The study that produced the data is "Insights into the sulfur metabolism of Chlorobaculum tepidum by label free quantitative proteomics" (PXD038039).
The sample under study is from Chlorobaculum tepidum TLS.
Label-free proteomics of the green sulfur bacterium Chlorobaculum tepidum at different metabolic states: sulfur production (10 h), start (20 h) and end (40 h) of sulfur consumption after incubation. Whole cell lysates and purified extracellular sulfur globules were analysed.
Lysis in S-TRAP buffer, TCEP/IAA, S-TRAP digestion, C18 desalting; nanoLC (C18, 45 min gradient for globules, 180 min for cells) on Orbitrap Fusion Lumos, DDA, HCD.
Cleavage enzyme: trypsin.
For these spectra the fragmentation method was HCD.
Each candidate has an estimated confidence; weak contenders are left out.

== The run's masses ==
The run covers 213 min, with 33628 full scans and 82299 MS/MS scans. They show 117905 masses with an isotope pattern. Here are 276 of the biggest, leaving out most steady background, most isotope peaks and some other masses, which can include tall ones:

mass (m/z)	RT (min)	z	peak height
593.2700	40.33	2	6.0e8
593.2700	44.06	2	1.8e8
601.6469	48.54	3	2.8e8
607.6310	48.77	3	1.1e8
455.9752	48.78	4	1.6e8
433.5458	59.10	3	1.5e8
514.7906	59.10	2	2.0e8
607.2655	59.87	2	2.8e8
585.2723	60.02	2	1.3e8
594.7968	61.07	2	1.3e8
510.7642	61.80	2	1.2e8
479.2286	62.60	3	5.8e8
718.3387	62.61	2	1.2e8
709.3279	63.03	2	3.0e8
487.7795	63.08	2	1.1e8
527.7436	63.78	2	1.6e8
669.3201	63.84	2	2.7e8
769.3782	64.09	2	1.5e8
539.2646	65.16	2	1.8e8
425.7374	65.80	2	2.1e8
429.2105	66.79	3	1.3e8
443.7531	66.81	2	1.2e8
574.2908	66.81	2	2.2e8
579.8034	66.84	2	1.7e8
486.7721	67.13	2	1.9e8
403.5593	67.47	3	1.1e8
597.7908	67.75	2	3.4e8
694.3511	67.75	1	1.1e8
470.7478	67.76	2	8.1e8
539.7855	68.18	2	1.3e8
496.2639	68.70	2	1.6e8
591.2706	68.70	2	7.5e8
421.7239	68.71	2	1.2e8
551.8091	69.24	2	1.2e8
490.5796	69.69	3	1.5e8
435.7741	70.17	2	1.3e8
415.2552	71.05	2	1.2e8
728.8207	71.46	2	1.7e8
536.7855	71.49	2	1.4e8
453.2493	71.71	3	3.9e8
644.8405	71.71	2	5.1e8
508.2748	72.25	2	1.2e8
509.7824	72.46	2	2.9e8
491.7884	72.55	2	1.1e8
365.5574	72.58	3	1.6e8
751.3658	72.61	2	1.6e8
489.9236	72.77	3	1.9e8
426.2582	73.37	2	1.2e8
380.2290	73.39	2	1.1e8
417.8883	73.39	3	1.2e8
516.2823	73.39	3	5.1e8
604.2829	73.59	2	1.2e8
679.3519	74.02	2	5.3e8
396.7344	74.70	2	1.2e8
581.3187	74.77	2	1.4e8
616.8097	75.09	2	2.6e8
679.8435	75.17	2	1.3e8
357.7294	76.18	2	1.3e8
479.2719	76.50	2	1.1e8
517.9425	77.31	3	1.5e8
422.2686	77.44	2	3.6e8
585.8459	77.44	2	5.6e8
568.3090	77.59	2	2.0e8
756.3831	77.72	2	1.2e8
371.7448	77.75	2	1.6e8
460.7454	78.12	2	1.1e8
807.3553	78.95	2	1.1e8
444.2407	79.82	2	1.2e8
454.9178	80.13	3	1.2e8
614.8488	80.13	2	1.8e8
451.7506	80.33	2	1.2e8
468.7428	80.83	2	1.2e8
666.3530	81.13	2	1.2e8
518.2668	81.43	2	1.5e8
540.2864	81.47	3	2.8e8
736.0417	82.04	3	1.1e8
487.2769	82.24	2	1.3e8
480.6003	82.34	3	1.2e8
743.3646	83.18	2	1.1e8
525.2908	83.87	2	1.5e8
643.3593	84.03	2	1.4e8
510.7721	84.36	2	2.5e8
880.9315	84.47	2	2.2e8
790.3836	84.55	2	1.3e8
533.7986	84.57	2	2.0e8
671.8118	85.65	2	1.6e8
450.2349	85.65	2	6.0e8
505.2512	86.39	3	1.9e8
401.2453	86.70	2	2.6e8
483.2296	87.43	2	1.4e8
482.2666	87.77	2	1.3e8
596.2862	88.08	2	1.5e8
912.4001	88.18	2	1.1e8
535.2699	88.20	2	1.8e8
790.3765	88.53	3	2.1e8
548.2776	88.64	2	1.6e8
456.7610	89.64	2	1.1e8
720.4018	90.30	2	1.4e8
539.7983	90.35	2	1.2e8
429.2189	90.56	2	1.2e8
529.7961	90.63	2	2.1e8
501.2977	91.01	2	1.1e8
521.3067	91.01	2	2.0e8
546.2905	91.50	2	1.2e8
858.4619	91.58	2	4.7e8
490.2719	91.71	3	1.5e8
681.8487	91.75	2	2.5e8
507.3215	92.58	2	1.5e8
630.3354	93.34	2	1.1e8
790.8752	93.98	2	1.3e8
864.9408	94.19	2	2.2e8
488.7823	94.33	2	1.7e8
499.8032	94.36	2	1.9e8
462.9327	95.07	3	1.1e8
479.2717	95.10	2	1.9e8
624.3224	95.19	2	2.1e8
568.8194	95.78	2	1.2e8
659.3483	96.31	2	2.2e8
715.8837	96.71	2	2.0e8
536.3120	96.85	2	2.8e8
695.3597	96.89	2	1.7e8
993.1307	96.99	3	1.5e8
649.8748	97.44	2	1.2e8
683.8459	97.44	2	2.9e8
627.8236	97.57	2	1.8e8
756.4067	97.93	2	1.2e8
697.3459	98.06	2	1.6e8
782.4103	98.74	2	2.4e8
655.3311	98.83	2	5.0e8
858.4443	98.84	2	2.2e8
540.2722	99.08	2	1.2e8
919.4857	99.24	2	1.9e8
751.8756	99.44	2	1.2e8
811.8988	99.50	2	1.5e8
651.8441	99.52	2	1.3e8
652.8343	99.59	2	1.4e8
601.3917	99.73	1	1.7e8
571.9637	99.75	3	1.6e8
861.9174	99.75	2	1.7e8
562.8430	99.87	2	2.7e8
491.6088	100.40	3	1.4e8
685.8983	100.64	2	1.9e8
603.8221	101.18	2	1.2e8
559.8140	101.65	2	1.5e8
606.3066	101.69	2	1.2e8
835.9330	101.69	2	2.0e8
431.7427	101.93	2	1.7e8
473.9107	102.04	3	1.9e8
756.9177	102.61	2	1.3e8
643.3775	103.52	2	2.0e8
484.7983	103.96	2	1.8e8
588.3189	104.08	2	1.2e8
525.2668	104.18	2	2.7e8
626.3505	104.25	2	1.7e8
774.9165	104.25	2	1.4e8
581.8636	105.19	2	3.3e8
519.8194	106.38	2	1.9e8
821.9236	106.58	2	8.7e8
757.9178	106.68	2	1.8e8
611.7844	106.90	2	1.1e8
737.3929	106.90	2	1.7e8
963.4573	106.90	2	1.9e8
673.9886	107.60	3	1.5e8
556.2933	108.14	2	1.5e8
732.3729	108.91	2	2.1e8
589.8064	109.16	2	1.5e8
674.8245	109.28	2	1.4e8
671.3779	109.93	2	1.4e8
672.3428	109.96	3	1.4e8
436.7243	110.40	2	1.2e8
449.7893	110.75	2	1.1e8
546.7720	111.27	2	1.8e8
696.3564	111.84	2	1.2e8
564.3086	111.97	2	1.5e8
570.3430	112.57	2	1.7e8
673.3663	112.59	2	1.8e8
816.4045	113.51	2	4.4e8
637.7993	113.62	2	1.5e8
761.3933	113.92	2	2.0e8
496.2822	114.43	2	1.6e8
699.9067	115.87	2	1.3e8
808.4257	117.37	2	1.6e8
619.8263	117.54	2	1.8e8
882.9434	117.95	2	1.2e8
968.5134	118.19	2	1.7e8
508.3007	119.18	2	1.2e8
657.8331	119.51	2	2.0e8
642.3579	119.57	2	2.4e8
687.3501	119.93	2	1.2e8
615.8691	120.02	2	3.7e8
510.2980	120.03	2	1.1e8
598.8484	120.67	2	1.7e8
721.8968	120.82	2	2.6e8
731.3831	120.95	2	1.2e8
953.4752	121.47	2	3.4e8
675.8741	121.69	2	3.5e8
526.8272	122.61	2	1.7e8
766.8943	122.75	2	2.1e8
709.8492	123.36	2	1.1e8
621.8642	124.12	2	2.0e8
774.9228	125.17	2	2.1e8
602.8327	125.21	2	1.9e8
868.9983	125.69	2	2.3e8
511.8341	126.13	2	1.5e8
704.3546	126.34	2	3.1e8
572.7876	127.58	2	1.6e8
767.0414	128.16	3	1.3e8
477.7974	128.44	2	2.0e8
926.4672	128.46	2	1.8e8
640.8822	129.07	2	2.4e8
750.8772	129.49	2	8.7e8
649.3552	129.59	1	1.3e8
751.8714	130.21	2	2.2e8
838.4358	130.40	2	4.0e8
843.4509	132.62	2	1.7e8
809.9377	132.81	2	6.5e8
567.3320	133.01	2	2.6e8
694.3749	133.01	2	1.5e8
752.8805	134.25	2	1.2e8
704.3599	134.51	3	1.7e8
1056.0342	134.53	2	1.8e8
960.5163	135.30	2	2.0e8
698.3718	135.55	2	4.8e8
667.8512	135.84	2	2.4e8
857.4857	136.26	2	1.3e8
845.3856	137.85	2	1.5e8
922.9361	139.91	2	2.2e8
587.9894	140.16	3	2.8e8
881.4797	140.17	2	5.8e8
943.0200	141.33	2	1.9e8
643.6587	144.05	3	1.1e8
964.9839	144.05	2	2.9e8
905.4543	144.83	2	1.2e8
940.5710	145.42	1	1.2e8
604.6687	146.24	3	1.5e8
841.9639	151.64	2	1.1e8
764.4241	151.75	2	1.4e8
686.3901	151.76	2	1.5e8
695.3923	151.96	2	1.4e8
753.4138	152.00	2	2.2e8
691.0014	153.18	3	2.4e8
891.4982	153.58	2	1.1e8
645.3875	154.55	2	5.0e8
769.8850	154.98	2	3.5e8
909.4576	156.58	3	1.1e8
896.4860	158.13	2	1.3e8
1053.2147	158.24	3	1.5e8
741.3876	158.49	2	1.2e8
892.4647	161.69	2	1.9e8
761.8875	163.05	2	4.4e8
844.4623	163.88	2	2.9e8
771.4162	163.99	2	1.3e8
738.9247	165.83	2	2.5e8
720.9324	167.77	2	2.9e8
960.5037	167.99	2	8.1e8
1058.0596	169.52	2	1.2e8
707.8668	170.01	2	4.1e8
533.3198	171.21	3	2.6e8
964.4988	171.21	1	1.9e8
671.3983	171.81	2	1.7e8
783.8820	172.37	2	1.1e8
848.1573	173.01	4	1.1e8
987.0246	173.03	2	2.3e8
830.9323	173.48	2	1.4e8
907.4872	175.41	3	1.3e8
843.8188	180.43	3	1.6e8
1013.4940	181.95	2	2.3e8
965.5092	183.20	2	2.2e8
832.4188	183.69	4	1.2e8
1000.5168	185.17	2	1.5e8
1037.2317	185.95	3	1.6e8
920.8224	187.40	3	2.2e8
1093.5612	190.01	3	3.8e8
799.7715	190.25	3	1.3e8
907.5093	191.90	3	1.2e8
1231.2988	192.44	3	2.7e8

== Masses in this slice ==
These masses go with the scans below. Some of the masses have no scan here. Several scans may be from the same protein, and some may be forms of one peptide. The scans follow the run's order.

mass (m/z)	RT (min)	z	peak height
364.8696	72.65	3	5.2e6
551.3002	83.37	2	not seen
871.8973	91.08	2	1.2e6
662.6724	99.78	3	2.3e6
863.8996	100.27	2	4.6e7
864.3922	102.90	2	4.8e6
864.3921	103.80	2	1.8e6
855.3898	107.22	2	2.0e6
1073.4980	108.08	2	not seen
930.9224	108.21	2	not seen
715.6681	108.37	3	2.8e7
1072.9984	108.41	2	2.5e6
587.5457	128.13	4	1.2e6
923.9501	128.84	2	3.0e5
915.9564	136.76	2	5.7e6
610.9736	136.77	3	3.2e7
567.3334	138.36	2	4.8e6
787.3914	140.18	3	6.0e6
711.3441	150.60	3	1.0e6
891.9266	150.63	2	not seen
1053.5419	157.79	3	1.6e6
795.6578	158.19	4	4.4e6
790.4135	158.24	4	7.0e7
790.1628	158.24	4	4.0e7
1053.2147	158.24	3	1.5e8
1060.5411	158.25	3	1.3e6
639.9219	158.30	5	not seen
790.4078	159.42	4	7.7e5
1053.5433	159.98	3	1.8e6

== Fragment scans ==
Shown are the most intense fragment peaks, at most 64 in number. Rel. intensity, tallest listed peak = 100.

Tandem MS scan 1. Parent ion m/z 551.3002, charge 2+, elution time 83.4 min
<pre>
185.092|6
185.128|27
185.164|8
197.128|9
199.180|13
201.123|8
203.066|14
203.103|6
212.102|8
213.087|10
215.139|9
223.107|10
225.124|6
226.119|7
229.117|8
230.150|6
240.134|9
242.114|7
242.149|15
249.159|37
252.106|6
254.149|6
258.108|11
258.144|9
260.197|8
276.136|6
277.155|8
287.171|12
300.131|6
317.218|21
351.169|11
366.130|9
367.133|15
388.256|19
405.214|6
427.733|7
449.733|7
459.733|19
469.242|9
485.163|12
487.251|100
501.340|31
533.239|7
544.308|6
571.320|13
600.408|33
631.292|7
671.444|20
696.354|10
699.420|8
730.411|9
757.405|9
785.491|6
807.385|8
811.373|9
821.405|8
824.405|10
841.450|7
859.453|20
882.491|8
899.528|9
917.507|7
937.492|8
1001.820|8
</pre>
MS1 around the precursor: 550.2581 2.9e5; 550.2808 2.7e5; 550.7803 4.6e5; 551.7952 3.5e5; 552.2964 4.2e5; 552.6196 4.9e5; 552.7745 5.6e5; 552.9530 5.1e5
Call: SDNNAVLAGLK, 99%
From: Porin domain-containing protein (CT0893, Q8KE01)
Marked peaks: 600.408: y6; 501.340: y5; 317.218: y3; 671.444: y7; 388.256: y4; 242.149: int LAG; 203.066: b2; 485.163: b5-17; 899.528: y9; 260.197: y2; 300.131: int NNA; 785.491: y8

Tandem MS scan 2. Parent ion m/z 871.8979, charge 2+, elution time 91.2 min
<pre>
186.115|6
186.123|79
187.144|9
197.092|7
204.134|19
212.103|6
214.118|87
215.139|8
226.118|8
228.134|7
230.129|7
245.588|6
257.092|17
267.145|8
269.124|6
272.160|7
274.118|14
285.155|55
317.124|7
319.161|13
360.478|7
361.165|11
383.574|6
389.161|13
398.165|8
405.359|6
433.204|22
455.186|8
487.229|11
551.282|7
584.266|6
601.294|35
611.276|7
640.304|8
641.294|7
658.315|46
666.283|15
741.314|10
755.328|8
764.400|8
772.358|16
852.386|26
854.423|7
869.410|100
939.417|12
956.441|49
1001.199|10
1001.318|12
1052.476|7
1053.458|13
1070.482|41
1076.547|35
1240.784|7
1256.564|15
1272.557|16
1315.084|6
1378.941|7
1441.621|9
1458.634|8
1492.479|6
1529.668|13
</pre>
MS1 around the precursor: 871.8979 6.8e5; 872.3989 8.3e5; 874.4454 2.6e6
Call: NVAW[+15.9949]WNSPNGPANDGK, 70%; or something else, 30%
From: Porin domain-containing protein (CT0893, Q8KE01), if the peptide is right
Marked peaks: 869.410: y9; 214.118: b2; 186.123: a2; 285.155: b3; 956.441: y10; 658.315: y7; 1070.482: y11; 601.294: y6; 852.386: y9-17; 433.204: y4; 204.134: y2; 772.358: y8; 1256.564: y12; 274.118: int AW[+15.9949]; 319.161: y3; 389.161: int W[+15.9949]W; 1053.458: y11-17; 1529.668: y14; 939.417: y10-17; 361.165: int W[+15.9949]W-28; 487.229: b4; 1441.621: y13-17; 455.186: int PANDG; 226.118: int GPA; 1458.634: y13; 398.165: int PAND; 640.304: y7-18; 267.145: b3-18; 755.328: y8-17; 641.294: y7-17; 197.092: b2-17; 1052.476: y11-18; 269.124: int PNG; 584.266: y6-17; 212.103: int PN

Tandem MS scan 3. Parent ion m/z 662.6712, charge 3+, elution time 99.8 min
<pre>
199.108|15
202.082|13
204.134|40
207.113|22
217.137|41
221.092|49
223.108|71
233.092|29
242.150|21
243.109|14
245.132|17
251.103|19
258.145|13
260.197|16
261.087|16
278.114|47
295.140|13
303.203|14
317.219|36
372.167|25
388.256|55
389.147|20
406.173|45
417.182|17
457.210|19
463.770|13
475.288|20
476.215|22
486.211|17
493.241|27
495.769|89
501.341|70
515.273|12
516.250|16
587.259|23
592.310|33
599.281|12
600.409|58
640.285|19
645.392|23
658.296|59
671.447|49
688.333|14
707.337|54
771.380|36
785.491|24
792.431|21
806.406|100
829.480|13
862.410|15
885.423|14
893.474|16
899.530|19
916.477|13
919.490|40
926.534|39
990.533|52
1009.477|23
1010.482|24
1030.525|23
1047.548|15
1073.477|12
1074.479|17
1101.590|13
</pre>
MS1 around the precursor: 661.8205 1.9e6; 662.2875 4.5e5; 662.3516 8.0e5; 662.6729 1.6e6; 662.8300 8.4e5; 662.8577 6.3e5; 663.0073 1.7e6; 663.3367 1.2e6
Against scan 1, this peptide measures about 884.41 Da heavier. Recurring here: that scan's y2, y3, y4, y5, y6, y7, y8 and y9.
Call: YAHNTALNSDNNAVLAGLK, 99%
From: Porin domain-containing protein (CT0893, Q8KE01)
Marked peaks: 501.341: y5; 658.296: b6; 600.409: y6; 388.256: y4; 671.447: y7; 317.219: y3; 771.380: b7; 372.167: b3; 785.491: y8; 587.259: b5; 207.113: a2; 242.150: int LAG; 899.530: y9; 640.285: b6-18; 486.211: b4; 260.197: y2; 885.423: b8; 1101.590: y11

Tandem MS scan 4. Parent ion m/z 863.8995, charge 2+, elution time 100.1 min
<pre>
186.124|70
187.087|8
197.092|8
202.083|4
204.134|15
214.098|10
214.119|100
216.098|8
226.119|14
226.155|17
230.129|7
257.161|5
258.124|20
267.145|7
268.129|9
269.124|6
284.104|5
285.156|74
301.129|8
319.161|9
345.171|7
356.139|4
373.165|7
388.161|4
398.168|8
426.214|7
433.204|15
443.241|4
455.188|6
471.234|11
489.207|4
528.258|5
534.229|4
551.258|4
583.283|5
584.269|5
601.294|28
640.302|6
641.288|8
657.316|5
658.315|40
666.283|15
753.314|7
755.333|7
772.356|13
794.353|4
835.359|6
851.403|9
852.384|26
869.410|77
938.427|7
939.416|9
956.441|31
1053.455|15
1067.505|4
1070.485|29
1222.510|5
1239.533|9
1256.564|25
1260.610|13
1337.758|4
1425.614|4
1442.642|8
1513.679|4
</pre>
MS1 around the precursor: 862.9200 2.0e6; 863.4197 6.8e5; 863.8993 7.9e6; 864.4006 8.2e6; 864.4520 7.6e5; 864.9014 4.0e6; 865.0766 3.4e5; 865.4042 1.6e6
Call: NVAWWNSPNGPANDGK, 99%
From: Porin domain-containing protein (CT0893, Q8KE01)
Marked peaks: 214.119: b2; 869.410: y9; 285.156: b3; 186.124: a2; 658.315: y7; 956.441: y10; 1070.485: y11; 601.294: y6; 852.384: y9-17; 1256.564: y12; 258.124: int AW; 204.134: y2; 1053.455: y11-17; 433.204: y4; 226.119: int GPA; 772.356: y8; 471.234: b4; 268.129: b3-17; 851.403: y9-18; 319.161: y3; 939.416: y10-17; 1239.533: y12-17; 398.168: int PAND; 301.129: int WN; 197.092: b2-17; 1442.642: y13; 641.288: y7-17; 267.145: b3-18; 345.171: int WW-28; 230.129: int AW-28; 755.333: y8-17; 373.165: int WW; 640.302: y7-18; 269.124: int PNG; 455.188: int PANDG; 257.161: a3; 657.316: b5; 583.283: y6-18; 584.269: y6-17; 1513.679: y14; 551.258: int PNGPAN; 202.083: int NS; 1425.614: y13-17; 388.161: int WNS; 443.241: a4

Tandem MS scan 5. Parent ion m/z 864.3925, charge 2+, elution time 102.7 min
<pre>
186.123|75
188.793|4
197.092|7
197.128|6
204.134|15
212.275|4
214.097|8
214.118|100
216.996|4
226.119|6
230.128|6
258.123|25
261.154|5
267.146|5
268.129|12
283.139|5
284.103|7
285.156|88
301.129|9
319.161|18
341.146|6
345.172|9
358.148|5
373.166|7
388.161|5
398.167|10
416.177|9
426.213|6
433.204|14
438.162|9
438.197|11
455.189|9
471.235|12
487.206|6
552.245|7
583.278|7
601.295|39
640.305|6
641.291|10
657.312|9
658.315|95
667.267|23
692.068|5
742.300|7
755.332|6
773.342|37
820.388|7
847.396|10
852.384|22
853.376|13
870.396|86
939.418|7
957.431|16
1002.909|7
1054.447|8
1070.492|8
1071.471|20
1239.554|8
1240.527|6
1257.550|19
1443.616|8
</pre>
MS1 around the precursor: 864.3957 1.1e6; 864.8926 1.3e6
Compared with scan 4, the neutral mass is about 0.99 Da heavier. Shared peaks include that scan's b3, b4, b5, y2, y3, y4, y6 and y7. Shifted by that mass: scan 4's y8 to 773.342, y9 to 870.396, y10 to 957.431, y11 to 1071.471, y12 to 1257.550.
Call: NVAWWNSPN[+0.9840]GPANDGK, 98%
From: Porin domain-containing protein (CT0893, Q8KE01)
Marked peaks: 214.118: b2; 658.315: y7; 285.156: b3; 870.396: y9; 186.123: a2; 601.295: y6; 773.342: y8; 258.123: int AW; 852.384: y9-18; 1071.471: y11; 1257.550: y12; 319.161: y3; 957.431: y10; 204.134: y2; 433.204: y4; 853.376: y9-17; 471.235: b4; 268.129: b3-17; 438.197: int PN[+0.9840]GPA; 398.167: int PAND; 641.291: y7-17; 301.129: int WN; 345.172: int WW-28; 455.189: int PANDG; 416.177: y4-17; 657.312: b5; 1054.447: y11-17; 1443.616: y13; 197.092: b2-17; 373.166: int WW; 939.418: y10-18; 552.245: int PN[+0.9840]GPAN; 583.278: y6-18; 226.119: int GPA; 755.332: y8-18; 230.128: int AW-28; 1240.527: y12-17; 487.206: int WWN; 341.146: int N[+0.9840]GPA; 640.305: y7-18; 283.139: int PAN; 388.161: int WNS; 267.146: b3-18

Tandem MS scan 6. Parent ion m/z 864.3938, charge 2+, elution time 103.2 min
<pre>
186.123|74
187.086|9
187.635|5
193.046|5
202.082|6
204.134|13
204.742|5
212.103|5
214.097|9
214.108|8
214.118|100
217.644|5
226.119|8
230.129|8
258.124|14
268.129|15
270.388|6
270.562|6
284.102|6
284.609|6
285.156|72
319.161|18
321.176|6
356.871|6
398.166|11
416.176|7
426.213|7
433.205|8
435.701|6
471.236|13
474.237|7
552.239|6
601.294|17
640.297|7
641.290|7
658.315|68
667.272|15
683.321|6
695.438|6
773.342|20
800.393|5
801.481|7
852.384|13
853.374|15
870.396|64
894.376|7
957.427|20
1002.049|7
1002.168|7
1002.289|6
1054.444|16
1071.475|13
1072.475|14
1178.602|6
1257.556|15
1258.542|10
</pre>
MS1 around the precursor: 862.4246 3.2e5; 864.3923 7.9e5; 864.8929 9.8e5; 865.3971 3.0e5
The same precursor as scan 5. Shared peaks include scan 5's y4, y6, y7, y8, y9, y10, y11 and y12.
Call: NVAWWNSPN[+0.9840]GPANDGK, 98%
From: Porin domain-containing protein (CT0893, Q8KE01)
Marked peaks: 214.118: b2; 186.123: a2; 285.156: b3; 658.315: y7; 870.396: y9; 773.342: y8; 957.427: y10; 319.161: y3; 601.294: y6; 1054.444: y11-17; 1257.556: y12; 853.374: y9-17; 268.129: b3-17; 1072.475: y11 iso1; 258.124: int AW; 1071.475: y11; 204.134: y2; 852.384: y9-18; 471.236: b4; 398.166: int PAND; 226.119: int GPA; 230.129: int AW-28; 433.205: y4; 641.290: y7-17; 416.176: y4-17; 202.082: int NS; 552.239: int PN[+0.9840]GPAN; 435.701: y9(2+)

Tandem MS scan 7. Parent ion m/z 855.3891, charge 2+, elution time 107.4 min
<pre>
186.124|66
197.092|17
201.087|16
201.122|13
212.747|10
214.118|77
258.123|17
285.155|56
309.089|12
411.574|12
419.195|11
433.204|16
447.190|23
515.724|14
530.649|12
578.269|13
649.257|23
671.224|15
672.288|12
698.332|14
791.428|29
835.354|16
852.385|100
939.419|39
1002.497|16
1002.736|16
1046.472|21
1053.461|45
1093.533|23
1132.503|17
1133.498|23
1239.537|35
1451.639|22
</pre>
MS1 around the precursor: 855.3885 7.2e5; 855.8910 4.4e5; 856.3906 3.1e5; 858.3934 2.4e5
Call: NVAWWNSPN[-17.0265]GPANDGK, 35%; or something else, 65%
From: Porin domain-containing protein (CT0893, Q8KE01), if the peptide is right
Marked peaks: 852.385: y9; 214.118: b2; 186.124: a2; 285.155: b3; 1053.461: y11; 939.419: y10; 1239.537: y12; 258.123: int AW; 197.092: b2-17; 433.204: y4; 835.354: y9-17

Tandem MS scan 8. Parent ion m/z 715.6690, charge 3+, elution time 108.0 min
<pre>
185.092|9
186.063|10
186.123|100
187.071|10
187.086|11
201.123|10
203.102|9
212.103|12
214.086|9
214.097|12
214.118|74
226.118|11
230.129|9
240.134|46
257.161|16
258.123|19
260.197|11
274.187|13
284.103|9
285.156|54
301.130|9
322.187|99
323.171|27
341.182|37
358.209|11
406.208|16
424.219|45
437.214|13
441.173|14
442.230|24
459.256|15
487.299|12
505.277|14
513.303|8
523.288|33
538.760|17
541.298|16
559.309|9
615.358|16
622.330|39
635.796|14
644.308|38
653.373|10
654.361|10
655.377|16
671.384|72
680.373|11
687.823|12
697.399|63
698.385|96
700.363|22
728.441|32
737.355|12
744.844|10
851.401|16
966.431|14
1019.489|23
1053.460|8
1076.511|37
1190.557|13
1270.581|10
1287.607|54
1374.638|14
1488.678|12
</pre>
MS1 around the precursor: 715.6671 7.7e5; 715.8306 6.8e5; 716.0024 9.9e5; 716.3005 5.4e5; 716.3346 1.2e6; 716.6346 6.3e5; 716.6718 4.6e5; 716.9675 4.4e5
Against scan 4, this peptide measures about 418.20 Da heavier. The peaks in common include that scan's b2 and b3. Shifted by that mass: that scan's y2 to 622.330 (y5 here), y3 to 737.355 (y6 here), y4 to 851.401 (y7 here), y6 to 1019.489 (y9 here), y7 to 1076.511 (y10 here).
Call: NVAWWNSPNGPANDGKDFR, 99%
From: Porin domain-containing protein (CT0893, Q8KE01)
Marked peaks: 186.123: a2; 322.187: y2; 214.118: b2; 1287.607: y12; 285.156: b3; 622.330: y5; 644.308: y12(2+); 1076.511: y10; 1019.489: y9; 258.123: int AW; 538.760: y10(2+); 257.161: a3; 851.401: y7; 1374.638: y13; 635.796: y12-17(2+); 1190.557: y11; 437.214: y3; 1488.678: y14; 687.823: y13(2+); 737.355: y6; 212.103: int PN; 226.118: int GPA; 744.844: y14(2+); 1270.581: y12-17; 185.092: int SP; 230.129: int AW-28; 301.130: int WN

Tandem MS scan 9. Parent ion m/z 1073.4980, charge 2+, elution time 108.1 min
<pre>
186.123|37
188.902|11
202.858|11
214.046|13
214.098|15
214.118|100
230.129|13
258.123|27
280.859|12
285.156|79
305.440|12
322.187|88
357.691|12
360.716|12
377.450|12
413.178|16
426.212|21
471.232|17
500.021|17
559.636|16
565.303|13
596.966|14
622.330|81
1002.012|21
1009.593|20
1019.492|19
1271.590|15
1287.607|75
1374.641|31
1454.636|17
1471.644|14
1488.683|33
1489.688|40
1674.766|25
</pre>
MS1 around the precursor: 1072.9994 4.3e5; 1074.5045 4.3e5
Call: NVAWWNSPNGPANDGKDFR as its M+1 isotope, 99%
From: Porin domain-containing protein (CT0893, Q8KE01)
Marked peaks: 214.118: b2; 322.187: y2; 622.330: y5; 285.156: b3; 1287.607: y12; 1489.688: y14 iso1; 186.123: a2; 1488.683: y14; 1374.641: y13; 258.123: int AW; 1674.766: y15; 1019.492: y9; 471.232: b4; 413.178: int NSPN; 1471.644: y14-17; 565.303: y4; 230.129: int AW-28

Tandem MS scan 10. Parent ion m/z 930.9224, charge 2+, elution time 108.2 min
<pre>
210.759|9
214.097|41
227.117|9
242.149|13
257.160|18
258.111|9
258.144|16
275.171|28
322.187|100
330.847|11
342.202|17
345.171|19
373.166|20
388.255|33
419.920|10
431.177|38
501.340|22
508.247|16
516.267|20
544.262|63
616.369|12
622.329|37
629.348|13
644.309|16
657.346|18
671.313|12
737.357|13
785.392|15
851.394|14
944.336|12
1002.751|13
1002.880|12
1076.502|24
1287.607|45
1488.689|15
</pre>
Compared with scan 8, this peptide measures about 284.15 Da lighter. The peaks in common include that scan's y2, y5, y6, y7, y10, y12, y12(2+) and y14.
Call: WWNSPNGPANDGKDFR, 90%
From: Porin domain-containing protein (CT0893, Q8KE01)
Marked peaks: 322.187: y2; 1287.607: y12; 622.329: y5; 1076.502: y10; 373.166: b2; 345.171: a2; 644.309: y12(2+); 1488.689: y14; 851.394: y7; 737.357: y6

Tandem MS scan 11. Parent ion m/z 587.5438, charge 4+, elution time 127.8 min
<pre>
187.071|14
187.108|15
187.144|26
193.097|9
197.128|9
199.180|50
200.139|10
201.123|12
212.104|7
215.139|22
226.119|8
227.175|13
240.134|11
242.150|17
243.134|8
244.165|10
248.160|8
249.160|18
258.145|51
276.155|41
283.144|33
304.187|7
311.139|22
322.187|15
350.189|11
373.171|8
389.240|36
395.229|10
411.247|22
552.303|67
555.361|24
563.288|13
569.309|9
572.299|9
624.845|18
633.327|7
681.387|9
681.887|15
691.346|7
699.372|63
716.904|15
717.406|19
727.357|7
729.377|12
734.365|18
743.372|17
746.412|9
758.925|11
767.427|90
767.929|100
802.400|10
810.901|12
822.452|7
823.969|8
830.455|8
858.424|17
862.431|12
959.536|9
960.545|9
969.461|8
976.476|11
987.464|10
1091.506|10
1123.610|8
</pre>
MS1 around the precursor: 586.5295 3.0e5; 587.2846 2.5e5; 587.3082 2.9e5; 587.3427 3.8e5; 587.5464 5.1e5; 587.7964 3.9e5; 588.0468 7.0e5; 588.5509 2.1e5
Call: LGSDKKPGGW[+15.9949]TLDGGYFYIEK, 30%; or LGSDKKP[+15.9949]GGWTLDGGYFYIEK, 15%; or something else, 55%
The doubt is over which residue is modified.
From: Porin domain-containing protein (CT0893, Q8KE01), if the peptide is right
Marked peaks (first sequence): 552.303: y4; 699.372: y5; 258.145: b3; 276.155: y2; 389.240: y3; 743.372: b15(2+); 563.288: b11-18(2+); 862.431: y6; 350.189: y5(2+); 240.134: b3-18; 976.476: y8; 1091.506: y9; 572.299: b11(2+); 373.171: b4; 822.452: b9-18; 212.104: int PGG; 691.346: b19(3+)

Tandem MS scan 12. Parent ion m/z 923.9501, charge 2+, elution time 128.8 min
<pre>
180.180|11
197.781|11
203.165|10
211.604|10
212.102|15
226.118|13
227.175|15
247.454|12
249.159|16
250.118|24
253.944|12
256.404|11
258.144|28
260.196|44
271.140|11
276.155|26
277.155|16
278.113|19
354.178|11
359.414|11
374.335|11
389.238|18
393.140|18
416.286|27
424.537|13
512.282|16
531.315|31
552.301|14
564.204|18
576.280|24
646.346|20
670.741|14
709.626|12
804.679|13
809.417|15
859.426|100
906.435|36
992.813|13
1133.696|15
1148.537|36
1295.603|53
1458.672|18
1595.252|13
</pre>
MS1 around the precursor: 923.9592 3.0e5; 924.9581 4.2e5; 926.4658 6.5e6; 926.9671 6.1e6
Call: KPGGW[+15.9949]TLDGGYFYIEK, 20%; or KP[+15.9949]GGWTLDGGYFYIEK, 15%; or something else, 65%
The doubt is over which residue is modified.
From: Porin domain-containing protein (CT0893, Q8KE01), if the peptide is right
Marked peaks (first sequence): 1295.603: b12; 1148.537: b11; 258.144: y2-18; 276.155: y2; 278.113: int GGY; 393.140: int DGGY; 389.238: y3; 1458.672: b13; 212.102: int PGG; 552.301: y4

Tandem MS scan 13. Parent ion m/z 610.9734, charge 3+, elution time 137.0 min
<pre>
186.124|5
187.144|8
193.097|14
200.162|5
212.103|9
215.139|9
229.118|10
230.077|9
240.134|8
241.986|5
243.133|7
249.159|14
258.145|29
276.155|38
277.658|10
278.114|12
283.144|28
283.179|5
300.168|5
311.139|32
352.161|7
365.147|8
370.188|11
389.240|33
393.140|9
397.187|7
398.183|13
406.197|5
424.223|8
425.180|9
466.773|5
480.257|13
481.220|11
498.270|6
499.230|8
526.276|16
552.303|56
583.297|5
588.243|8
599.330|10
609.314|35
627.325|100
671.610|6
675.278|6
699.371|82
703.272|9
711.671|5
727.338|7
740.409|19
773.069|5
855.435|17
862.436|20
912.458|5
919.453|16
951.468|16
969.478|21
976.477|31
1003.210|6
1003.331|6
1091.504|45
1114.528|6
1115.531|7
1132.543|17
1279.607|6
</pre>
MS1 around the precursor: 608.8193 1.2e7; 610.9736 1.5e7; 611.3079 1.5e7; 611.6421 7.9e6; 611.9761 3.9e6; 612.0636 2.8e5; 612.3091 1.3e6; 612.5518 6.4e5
Call: KPGGWTLDGGYFYIEK, 99%
From: Porin domain-containing protein (CT0893, Q8KE01)
Marked peaks: 627.325: b6; 699.371: y5; 552.303: y4; 1091.504: y9; 276.155: y2; 609.314: b6-18; 389.240: y3; 311.139: int YF; 976.477: y8; 258.145: y2-18; 283.144: int YF-28; 969.478: b10; 862.436: y6; 740.409: b7; 1132.543: b11; 855.435: b8; 951.468: b10-18; 526.276: b5; 919.453: y7; 398.183: int PGGW; 278.114: int GGY; 229.118: int LD; 599.330: a6; 393.140: int DGGY; 230.077: int DGG; 215.139: int TL; 212.103: int PGG; 425.180: int GGYF; 187.144: int TL-28; 499.230: int PGGWT; 424.223: int FYI; 1115.531: b11-18 iso1; 243.133: int IE; 1114.528: b11-18; 1279.607: b12; 912.458: b9; 283.179: b3; 406.197: int YIE

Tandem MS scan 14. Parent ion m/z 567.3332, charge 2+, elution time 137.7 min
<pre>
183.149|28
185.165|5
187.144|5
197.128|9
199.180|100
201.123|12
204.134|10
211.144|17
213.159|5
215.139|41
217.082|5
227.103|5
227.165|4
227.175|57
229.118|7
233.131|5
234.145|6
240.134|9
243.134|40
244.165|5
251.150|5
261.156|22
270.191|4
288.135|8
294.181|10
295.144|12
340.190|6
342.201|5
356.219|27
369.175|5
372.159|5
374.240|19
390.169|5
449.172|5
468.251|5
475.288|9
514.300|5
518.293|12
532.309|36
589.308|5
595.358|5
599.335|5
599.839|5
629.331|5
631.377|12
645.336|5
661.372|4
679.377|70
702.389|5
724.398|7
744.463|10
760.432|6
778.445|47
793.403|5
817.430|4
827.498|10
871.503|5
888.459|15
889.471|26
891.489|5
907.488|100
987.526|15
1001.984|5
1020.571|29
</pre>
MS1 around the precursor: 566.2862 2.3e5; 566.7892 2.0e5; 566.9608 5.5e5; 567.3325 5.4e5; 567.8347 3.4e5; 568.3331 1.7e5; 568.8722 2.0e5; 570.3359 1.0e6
Call: ILEVFGTLGGK, 99%
From: Porin domain-containing protein (CT0893, Q8KE01)
Marked peaks: 199.180: a2; 907.488: y9; 679.377: y7; 227.175: b2; 778.445: y8; 215.139: int TL; 243.134: int LE; 532.309: y6; 1020.571: y10; 356.219: b3; 889.471: y9-18; 261.156: y3; 374.240: y4; 201.123: int EV-28; 204.134: y2; 475.288: y5; 197.128: int TL-18; 229.118: int EV; 340.190: y7(2+); 187.144: int TL-28; 342.201: int LEV; 514.300: y6-18; 661.372: y7-18
Probable second peptide in the scan: DGIDTPLVADIHFSAK (3+), giving 589.308: y5; 702.389: y6; 888.459: y8; 987.526: y9

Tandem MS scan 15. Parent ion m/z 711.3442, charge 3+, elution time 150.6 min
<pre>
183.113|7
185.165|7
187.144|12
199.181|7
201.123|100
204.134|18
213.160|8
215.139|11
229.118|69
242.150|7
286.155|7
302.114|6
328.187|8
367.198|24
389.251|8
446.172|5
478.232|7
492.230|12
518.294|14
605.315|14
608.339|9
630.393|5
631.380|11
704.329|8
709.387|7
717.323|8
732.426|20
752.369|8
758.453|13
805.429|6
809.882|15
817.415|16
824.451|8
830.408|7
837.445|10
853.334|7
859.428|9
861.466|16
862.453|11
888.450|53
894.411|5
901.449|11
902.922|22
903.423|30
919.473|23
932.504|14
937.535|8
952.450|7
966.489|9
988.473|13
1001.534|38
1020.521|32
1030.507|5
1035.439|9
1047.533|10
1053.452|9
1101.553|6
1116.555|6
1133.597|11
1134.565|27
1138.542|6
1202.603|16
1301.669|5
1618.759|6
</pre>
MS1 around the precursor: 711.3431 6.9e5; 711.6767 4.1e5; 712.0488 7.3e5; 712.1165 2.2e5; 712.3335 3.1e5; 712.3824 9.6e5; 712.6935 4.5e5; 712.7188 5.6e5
Call: DLVWDSDVTIEGATLQYGK with a sodium ion in place of a proton (+21.982 Da); the site is not settled, 90%
From: Porin domain-containing protein (CT0893, Q8KE01)
Marked peaks: 201.123: a2; 229.118: b2; 903.423: y16(2+) iso1; 367.198: y3; 902.922: y16(2+); 204.134: y2; 1202.603: y11; 809.882: y15(2+); 988.473: y9; 837.445: y8; 608.339: y5; 752.369: y14(2+); 328.187: b3; 478.232: y4-17; 952.450: y17(2+); 709.387: y6; 1618.759: y15; 1101.553: y10; 1301.669: y12; 894.411: y16-17(2+)

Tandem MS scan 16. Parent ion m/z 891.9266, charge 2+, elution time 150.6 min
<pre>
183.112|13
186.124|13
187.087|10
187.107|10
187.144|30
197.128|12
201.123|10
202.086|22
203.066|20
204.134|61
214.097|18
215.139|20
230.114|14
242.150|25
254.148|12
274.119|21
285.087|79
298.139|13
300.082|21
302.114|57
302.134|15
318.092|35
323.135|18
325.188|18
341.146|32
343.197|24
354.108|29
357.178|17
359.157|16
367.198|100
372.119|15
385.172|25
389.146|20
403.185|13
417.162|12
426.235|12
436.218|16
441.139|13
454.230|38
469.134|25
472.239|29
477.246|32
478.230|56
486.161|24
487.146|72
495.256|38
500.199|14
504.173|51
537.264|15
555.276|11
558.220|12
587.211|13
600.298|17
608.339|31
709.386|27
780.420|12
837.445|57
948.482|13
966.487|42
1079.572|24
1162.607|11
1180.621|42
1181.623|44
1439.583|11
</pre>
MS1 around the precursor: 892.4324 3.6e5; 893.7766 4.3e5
Compared with scan 15, this peptide measures about 349.17 Da lighter. The peaks in common include that scan's y2, y3, y5, y6 and y8.
Call: WDSDVTIEGATLQYGK, 99%
From: Porin domain-containing protein (CT0893, Q8KE01)
Marked peaks: 367.198: y3; 204.134: y2; 837.445: y8; 302.114: b2; 478.230: y4-17; 504.173: b4; 1181.623: y11 iso1; 1180.621: y11; 966.487: y9; 495.256: y4; 318.092: int DSD; 477.246: y4-18; 608.339: y5; 187.144: int TI-28; 709.386: y6; 242.150: int LQ; 1079.572: y10; 486.161: b4-18; 343.197: int TLQ; 300.082: int DSD-18; 274.119: a2; 215.139: int TI; 389.146: b3; 203.066: int DS; 325.188: int TLQ-18; 359.157: int EGAT; 302.134: int SDV; 230.114: int GAT; 948.482: y9-18; 183.112: int VT-18; 186.124: y2-18; 403.185: int SDVT; 780.420: y7; 197.128: int TI-18; 417.162: int DSDV; 1162.607: y11-18; 201.123: int VT; 187.107: y2-17

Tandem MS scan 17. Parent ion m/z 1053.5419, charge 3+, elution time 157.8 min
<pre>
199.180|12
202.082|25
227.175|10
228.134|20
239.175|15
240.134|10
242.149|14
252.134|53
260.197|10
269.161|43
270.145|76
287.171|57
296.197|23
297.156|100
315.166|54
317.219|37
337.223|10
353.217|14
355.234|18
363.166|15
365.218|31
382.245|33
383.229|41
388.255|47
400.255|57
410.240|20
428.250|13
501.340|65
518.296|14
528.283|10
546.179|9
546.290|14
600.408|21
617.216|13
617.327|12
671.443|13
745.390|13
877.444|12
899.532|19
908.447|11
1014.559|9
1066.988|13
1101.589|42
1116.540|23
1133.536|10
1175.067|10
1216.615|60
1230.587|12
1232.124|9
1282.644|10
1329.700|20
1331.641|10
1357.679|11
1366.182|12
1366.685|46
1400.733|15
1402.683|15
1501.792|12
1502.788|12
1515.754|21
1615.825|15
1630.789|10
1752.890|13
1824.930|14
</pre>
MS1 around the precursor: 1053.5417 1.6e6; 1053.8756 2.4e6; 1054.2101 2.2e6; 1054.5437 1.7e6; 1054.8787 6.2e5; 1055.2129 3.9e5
Compared with scan 3, this peptide measures about 1172.61 Da heavier. Recurring here: that scan's y2, y3, y4, y5, y6, y7, y9 and y11.
Call: LGGSLPATLYAQYAHNTALN[+0.9840]SDNNAVLAGLK, 99%
From: Porin domain-containing protein (CT0893, Q8KE01)
Marked peaks: 297.156: b4-18; 270.145: int PAT; 501.340: y5; 1216.615: y12; 287.171: a4; 400.255: a5; 315.166: b4; 252.134: int PAT-18; 388.255: y4; 1101.589: y11; 383.229: int LPAT; 317.219: y3; 202.082: int GGS; 600.408: y6; 1329.700: y13; 410.240: b5-18; 228.134: b3; 899.532: y9; 355.234: int AVLA; 1400.733: y14; 363.166: int YAQ; 1615.825: y16; 546.290: int PATLY; 242.149: int LAG; 671.443: y7; 428.250: b5; 1752.890: y17; 1502.788: y15 iso1; 1501.792: y15; 617.327: int PATLYA; 1366.182: y26(2+); 1357.679: y26-17(2+); 260.197: y2; 1175.067: y22(2+); 1014.559: y10

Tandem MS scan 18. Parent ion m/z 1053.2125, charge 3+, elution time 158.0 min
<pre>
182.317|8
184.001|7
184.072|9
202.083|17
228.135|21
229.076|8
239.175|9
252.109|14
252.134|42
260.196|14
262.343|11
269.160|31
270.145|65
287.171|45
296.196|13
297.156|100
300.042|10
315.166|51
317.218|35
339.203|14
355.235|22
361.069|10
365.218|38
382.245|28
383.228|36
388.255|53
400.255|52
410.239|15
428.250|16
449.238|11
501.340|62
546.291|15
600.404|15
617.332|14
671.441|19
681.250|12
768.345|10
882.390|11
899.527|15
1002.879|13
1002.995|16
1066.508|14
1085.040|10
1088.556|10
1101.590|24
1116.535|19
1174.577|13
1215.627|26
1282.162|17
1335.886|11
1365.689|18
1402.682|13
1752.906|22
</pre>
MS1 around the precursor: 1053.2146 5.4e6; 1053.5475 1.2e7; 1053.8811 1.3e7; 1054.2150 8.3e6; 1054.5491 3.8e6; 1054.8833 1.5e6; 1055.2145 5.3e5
Relative to scan 17, this peptide measures about 0.99 Da lighter. Recurring here: scan 17's y2, y3, y4, y5, y6, y7, y9 and y11. Shifted by that mass, divided by the ion's charge: that scan's y12 to 1215.627, y22(2+) to 1174.577, y26(2+) to 1365.689.
Call: LGGSLPATLYAQYAHNTALNSDNNAVLAGLK, 90%
From: Porin domain-containing protein (CT0893, Q8KE01)
Marked peaks: 297.156: b4-18; 270.145: int PAT; 501.340: y5; 388.255: y4; 400.255: a5; 315.166: b4; 287.171: a4; 252.134: int PAT-18; 383.228: int LPAT; 317.218: y3; 1215.627: y12; 1101.590: y11; 355.235: int AVLA; 228.135: b3; 671.441: y7; 1365.689: y26(2+); 202.083: int NS; 428.250: b5; 410.239: b5-18; 899.527: y9; 546.291: int PATLY; 600.404: y6; 260.196: y2; 252.109: int HN; 617.332: int PATLYA; 1174.577: y22(2+); 449.238: int ATLY; 184.072: int NS-18

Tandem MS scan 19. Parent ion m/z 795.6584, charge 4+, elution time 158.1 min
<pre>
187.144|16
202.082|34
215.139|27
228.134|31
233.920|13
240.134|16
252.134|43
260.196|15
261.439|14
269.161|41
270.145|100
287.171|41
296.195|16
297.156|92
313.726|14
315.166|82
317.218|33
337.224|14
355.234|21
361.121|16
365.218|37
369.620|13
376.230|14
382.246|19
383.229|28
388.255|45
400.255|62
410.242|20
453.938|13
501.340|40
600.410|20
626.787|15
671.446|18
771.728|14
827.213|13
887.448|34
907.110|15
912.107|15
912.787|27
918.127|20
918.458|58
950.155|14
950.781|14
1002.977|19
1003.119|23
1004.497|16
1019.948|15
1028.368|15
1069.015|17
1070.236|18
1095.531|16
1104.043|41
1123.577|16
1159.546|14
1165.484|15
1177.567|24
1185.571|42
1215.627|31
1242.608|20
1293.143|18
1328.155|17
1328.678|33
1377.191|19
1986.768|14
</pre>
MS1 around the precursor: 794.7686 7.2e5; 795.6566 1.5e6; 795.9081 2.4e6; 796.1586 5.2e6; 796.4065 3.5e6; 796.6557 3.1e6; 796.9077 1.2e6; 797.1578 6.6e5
Compared with scan 18, this peptide measures about 21.99 Da heavier. Recurring here: that scan's b3, b4, y2, y3, y4, y5, y6 and y7. Moved by the same mass, divided by the ion's charge: scan 18's y11 to 1123.577, y22(2+) to 1185.571.
Call: LGGSLPATLYAQYAHNTALNSDNNAVLAGLK plus a sodium ion in place of a proton (+21.982 Da), site not determined, 90%
From: Porin domain-containing protein (CT0893, Q8KE01)
Marked peaks: 270.145: int PAT; 297.156: b4-18; 315.166: b4; 918.458: y26(3+) iso1; 388.255: y4; 252.134: int PAT-18; 1185.571: y22(2+); 287.171: a4; 1104.043: y21(2+); 501.340: y5; 887.448: y17(2+); 202.082: int GGS; 317.218: y3; 228.134: b3; 383.229: int LPAT; 355.234: int AVLA; 918.127: y26(3+); 600.410: y6; 410.242: b5-18; 671.446: y7; 1328.155: y25(2+); 1123.577: y11; 1004.497: y19(2+); 1095.531: y21-17(2+); 260.196: y2

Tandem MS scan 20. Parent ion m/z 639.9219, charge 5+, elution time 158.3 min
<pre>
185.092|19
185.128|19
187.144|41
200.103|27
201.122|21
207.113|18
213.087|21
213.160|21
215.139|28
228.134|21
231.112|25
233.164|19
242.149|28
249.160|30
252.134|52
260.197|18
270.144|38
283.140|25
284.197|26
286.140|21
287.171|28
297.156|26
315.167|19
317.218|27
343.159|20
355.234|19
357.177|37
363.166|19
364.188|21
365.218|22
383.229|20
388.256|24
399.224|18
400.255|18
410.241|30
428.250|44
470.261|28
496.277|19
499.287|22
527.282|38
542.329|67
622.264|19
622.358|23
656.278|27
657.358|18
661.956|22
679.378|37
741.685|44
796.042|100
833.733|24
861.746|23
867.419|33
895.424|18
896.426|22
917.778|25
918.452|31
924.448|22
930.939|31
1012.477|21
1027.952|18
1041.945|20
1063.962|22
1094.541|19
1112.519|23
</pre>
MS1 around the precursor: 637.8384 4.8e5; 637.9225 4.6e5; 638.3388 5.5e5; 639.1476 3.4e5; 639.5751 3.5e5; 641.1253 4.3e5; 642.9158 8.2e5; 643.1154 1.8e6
Call: LGGSLPATLYAQYAHNTALNSDNNAVLAGLK and a potassium ion in place of a proton (+37.956 Da), position not fixed by the fragments, 40%; or something else, 60%
From: Porin domain-containing protein (CT0893, Q8KE01), if the peptide is right
Marked peaks: 796.042: y22(3+); 252.134: int PAT-18; 428.250: b5; 741.685: y21(3+); 270.144: int PAT; 679.378: b8-18; 867.419: y24(3+); 930.939: y18(2+); 410.241: b5-18; 287.171: a4; 242.149: int LAG; 317.218: y3; 297.156: b4-18; 284.197: int AVL; 388.256: y4; 833.733: y23(3+); 1012.477: y19(2+); 228.134: b3; 383.229: int LPAT; 355.234: int AVLA; 363.166: int YAQ; 315.167: b4; 400.255: a5; 260.197: y2; 895.424: y17(2+)

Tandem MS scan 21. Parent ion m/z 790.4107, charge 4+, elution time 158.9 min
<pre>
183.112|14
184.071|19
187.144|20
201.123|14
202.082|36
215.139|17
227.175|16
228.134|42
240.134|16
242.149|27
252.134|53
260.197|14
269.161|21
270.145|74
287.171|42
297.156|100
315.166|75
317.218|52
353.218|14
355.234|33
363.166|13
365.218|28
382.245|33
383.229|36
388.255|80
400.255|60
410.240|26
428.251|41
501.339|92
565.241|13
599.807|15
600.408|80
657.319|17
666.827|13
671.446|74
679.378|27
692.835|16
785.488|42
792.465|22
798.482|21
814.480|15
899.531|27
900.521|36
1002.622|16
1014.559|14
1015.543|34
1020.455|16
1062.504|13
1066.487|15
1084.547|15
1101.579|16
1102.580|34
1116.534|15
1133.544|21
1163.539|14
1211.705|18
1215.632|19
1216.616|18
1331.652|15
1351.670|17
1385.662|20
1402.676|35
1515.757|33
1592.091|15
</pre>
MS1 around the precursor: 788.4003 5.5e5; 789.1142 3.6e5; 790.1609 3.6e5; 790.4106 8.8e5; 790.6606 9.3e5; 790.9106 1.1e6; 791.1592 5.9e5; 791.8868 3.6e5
Call: LGGSLPATLYAQYAHNTALNSDNNAVLAGLK as its M+1 isotope, 35%; or LGGSLPATLYAQYAHNTALNSDN[+0.9840]NAVLAGLK, 25%; or LGGSLPATLYAQYAHN[+0.9840]TALNSDNNAVLAGLK, 10%; or LGGSLPATLYAQYAHNTALN[+0.9840]SDNNAVLAGLK, 10%; or something else, 20%
The extra dalton could be deamidation or an isotope peak.
From: Porin domain-containing protein (CT0893, Q8KE01)
Marked peaks (first sequence): 297.156: b4-18; 501.339: y5; 388.255: y4; 600.408: y6; 315.166: b4; 270.145: int PAT; 671.446: y7; 400.255: a5; 252.134: int PAT-18; 317.218: y3; 785.488: y8; 287.171: a4; 228.134: b3; 428.251: b5; 383.229: int LPAT; 202.082: int NS; 355.234: int AVLA; 242.149: int LAG; 679.378: b8-18; 899.531: y9; 410.240: b5-18; 792.465: b9-18; 187.144: int TL-28; 1215.632: y12; 184.071: int NS-18; 215.139: int TL; 599.807: y12-17(2+); 201.123: int SL; 260.197: y2; 1014.559: y10; 183.112: int SL-18; 363.166: int YAQ

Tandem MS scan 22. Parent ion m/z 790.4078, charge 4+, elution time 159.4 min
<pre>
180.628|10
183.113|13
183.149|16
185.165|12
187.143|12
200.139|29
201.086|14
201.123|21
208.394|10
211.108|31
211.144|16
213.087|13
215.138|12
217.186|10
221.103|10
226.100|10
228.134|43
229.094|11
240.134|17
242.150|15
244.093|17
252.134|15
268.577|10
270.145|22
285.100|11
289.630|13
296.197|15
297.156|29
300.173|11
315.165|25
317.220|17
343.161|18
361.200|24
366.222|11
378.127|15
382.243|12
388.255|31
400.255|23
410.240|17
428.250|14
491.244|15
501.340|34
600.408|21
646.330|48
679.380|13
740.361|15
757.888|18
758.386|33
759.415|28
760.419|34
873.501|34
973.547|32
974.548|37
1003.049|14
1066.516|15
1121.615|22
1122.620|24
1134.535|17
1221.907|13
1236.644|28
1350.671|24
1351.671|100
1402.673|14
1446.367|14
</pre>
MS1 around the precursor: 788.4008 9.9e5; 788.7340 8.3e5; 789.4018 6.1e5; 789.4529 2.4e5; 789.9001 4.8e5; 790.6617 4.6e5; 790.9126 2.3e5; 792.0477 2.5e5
Call: LGGSLPATLYAQYAHNTALN[+0.9840]SDNNAVLAGLK, 25%; or LGGSLPATLYAQYAHN[+0.9840]TALNSDNNAVLAGLK, 20%; or LGGSLPATLYAQYAHNTALNSDN[+0.9840]NAVLAGLK, 20%; or LGGSLPATLYAQYAHNTALNSDNN[+0.9840]AVLAGLK, 15%; or something else, 20%
From: Porin domain-containing protein (CT0893, Q8KE01), if the peptide is right
Marked peaks (first sequence): 228.134: b3; 501.340: y5; 388.255: y4; 297.156: b4-18; 200.139: a3; 315.165: b4; 400.255: a5; 270.145: int PAT; 600.408: y6; 317.220: y3; 410.240: b5-18; 242.150: int LAG; 252.134: int PAT-18; 428.250: b5; 679.380: b8-18

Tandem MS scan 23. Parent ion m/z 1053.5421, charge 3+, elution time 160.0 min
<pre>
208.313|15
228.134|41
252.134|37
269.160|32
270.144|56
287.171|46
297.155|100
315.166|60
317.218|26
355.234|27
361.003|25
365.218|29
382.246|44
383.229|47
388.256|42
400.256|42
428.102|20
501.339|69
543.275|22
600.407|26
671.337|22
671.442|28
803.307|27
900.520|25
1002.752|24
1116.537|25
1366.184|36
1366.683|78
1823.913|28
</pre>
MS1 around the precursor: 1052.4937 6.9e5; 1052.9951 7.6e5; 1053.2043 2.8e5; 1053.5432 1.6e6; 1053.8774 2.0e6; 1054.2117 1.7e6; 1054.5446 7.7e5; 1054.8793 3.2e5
Same precursor as scan 17, but 2 min later. A modification may sit on another residue here, which would move the fragments between the two sites. Shared peaks include scan 17's b3, b4, y3, y4, y5, y6, y7 and y26(2+).
Call: LGGSLPATLYAQYAHNTALNSDNN[+0.9840]AVLAGLK, 50%; or LGGSLPATLYAQYAHNTALNSDN[+0.9840]NAVLAGLK, 30%; or something else, 20%
The doubt is over which residue is modified.
From: Porin domain-containing protein (CT0893, Q8KE01)
Marked peaks (first sequence): 297.155: b4-18; 1366.683: y26(2+) iso1; 501.339: y5; 315.166: b4; 270.144: int PAT; 383.229: int LPAT; 287.171: a4; 388.256: y4; 228.134: b3; 252.134: int PAT-18; 1366.184: y26(2+); 671.442: y7; 1823.913: y18; 355.234: int AVLA; 600.407: y6; 317.218: y3; 900.520: y9; 543.275: y11-17(2+)

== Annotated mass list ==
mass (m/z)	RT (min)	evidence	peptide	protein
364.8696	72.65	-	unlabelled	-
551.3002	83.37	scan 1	SDNNAVLAGLK	Porin domain-containing protein (Q8KE01)
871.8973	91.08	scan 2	NVAW[+15.9949]WNSPNGPANDGK (uncertain)	Porin domain-containing protein (Q8KE01), if the peptide is right
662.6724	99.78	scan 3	YAHNTALNSDNNAVLAGLK	Porin domain-containing protein (Q8KE01)
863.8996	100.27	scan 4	NVAWWNSPNGPANDGK	Porin domain-containing protein (Q8KE01)
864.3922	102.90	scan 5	NVAWWNSPN[+0.9840]GPANDGK	Porin domain-containing protein (Q8KE01)
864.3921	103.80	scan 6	NVAWWNSPN[+0.9840]GPANDGK	Porin domain-containing protein (Q8KE01)
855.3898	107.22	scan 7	NVAWWNSPN[-17.0265]GPANDGK (only a guess)	Porin domain-containing protein (Q8KE01), if the peptide is right
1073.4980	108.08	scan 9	NVAWWNSPNGPANDGKDFR as its M+1 isotope	Porin domain-containing protein (Q8KE01)
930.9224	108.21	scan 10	WWNSPNGPANDGKDFR	Porin domain-containing protein (Q8KE01)
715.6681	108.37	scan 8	NVAWWNSPNGPANDGKDFR	Porin domain-containing protein (Q8KE01)
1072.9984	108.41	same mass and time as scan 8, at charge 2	NVAWWNSPNGPANDGKDFR	Porin domain-containing protein (Q8KE01)
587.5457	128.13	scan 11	LGSDKKPGGW[+15.9949]TLDGGYFYIEK (only a guess)	Porin domain-containing protein (Q8KE01), if the peptide is right
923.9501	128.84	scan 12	KPGGW[+15.9949]TLDGGYFYIEK (only a guess)	Porin domain-containing protein (Q8KE01), if the peptide is right
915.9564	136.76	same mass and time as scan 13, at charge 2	KPGGWTLDGGYFYIEK	Porin domain-containing protein (Q8KE01)
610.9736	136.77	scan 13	KPGGWTLDGGYFYIEK	Porin domain-containing protein (Q8KE01)
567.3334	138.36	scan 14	ILEVFGTLGGK	Porin domain-containing protein (Q8KE01)
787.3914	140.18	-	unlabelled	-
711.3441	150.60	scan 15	DLVWDSDVTIEGATLQYGK with a sodium ion in place of a proton (+21.982 Da) (unlocalised)	Porin domain-containing protein (Q8KE01)
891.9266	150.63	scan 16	WDSDVTIEGATLQYGK	Porin domain-containing protein (Q8KE01)
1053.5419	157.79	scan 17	LGGSLPATLYAQYAHNTALN[+0.9840]SDNNAVLAGLK	Porin domain-containing protein (Q8KE01)
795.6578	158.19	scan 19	LGGSLPATLYAQYAHNTALNSDNNAVLAGLK plus a sodium ion in place of a proton (+21.982 Da), site not determined	Porin domain-containing protein (Q8KE01)
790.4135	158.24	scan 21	LGGSLPATLYAQYAHNTALNSDNNAVLAGLK as its M+1 isotope (uncertain)	Porin domain-containing protein (Q8KE01)
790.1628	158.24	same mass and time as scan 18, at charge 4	LGGSLPATLYAQYAHNTALNSDNNAVLAGLK	Porin domain-containing protein (Q8KE01)
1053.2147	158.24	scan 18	LGGSLPATLYAQYAHNTALNSDNNAVLAGLK	Porin domain-containing protein (Q8KE01)
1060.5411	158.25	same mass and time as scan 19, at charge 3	LGGSLPATLYAQYAHNTALNSDNNAVLAGLK and a sodium ion in place of a proton (+21.982 Da), position not fixed by the fragments	Porin domain-containing protein (Q8KE01)
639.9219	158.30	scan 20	LGGSLPATLYAQYAHNTALNSDNNAVLAGLK plus a potassium ion in place of a proton (+37.956 Da), site not determined (only a guess)	Porin domain-containing protein (Q8KE01), if the peptide is right
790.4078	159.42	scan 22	LGGSLPATLYAQYAHNTALN[+0.9840]SDNNAVLAGLK (only a guess)	Porin domain-containing protein (Q8KE01), if the peptide is right
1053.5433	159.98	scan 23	LGGSLPATLYAQYAHNTALNSDNN[+0.9840]AVLAGLK (site uncertain)	Porin domain-containing protein (Q8KE01)

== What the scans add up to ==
- Scans 1, 3, 4, 5, 6, 8, 9, 10, 13, 14, 15, 16, 17, 18, 19, 21 and 23: 10 peptides of Porin domain-containing protein (CT0893, Q8KE01). These scans cover residues 158-176, 236-296 and 302-317 of its 388 residues. Scans 2, 7, 11, 12, 20 and 22 may belong here too.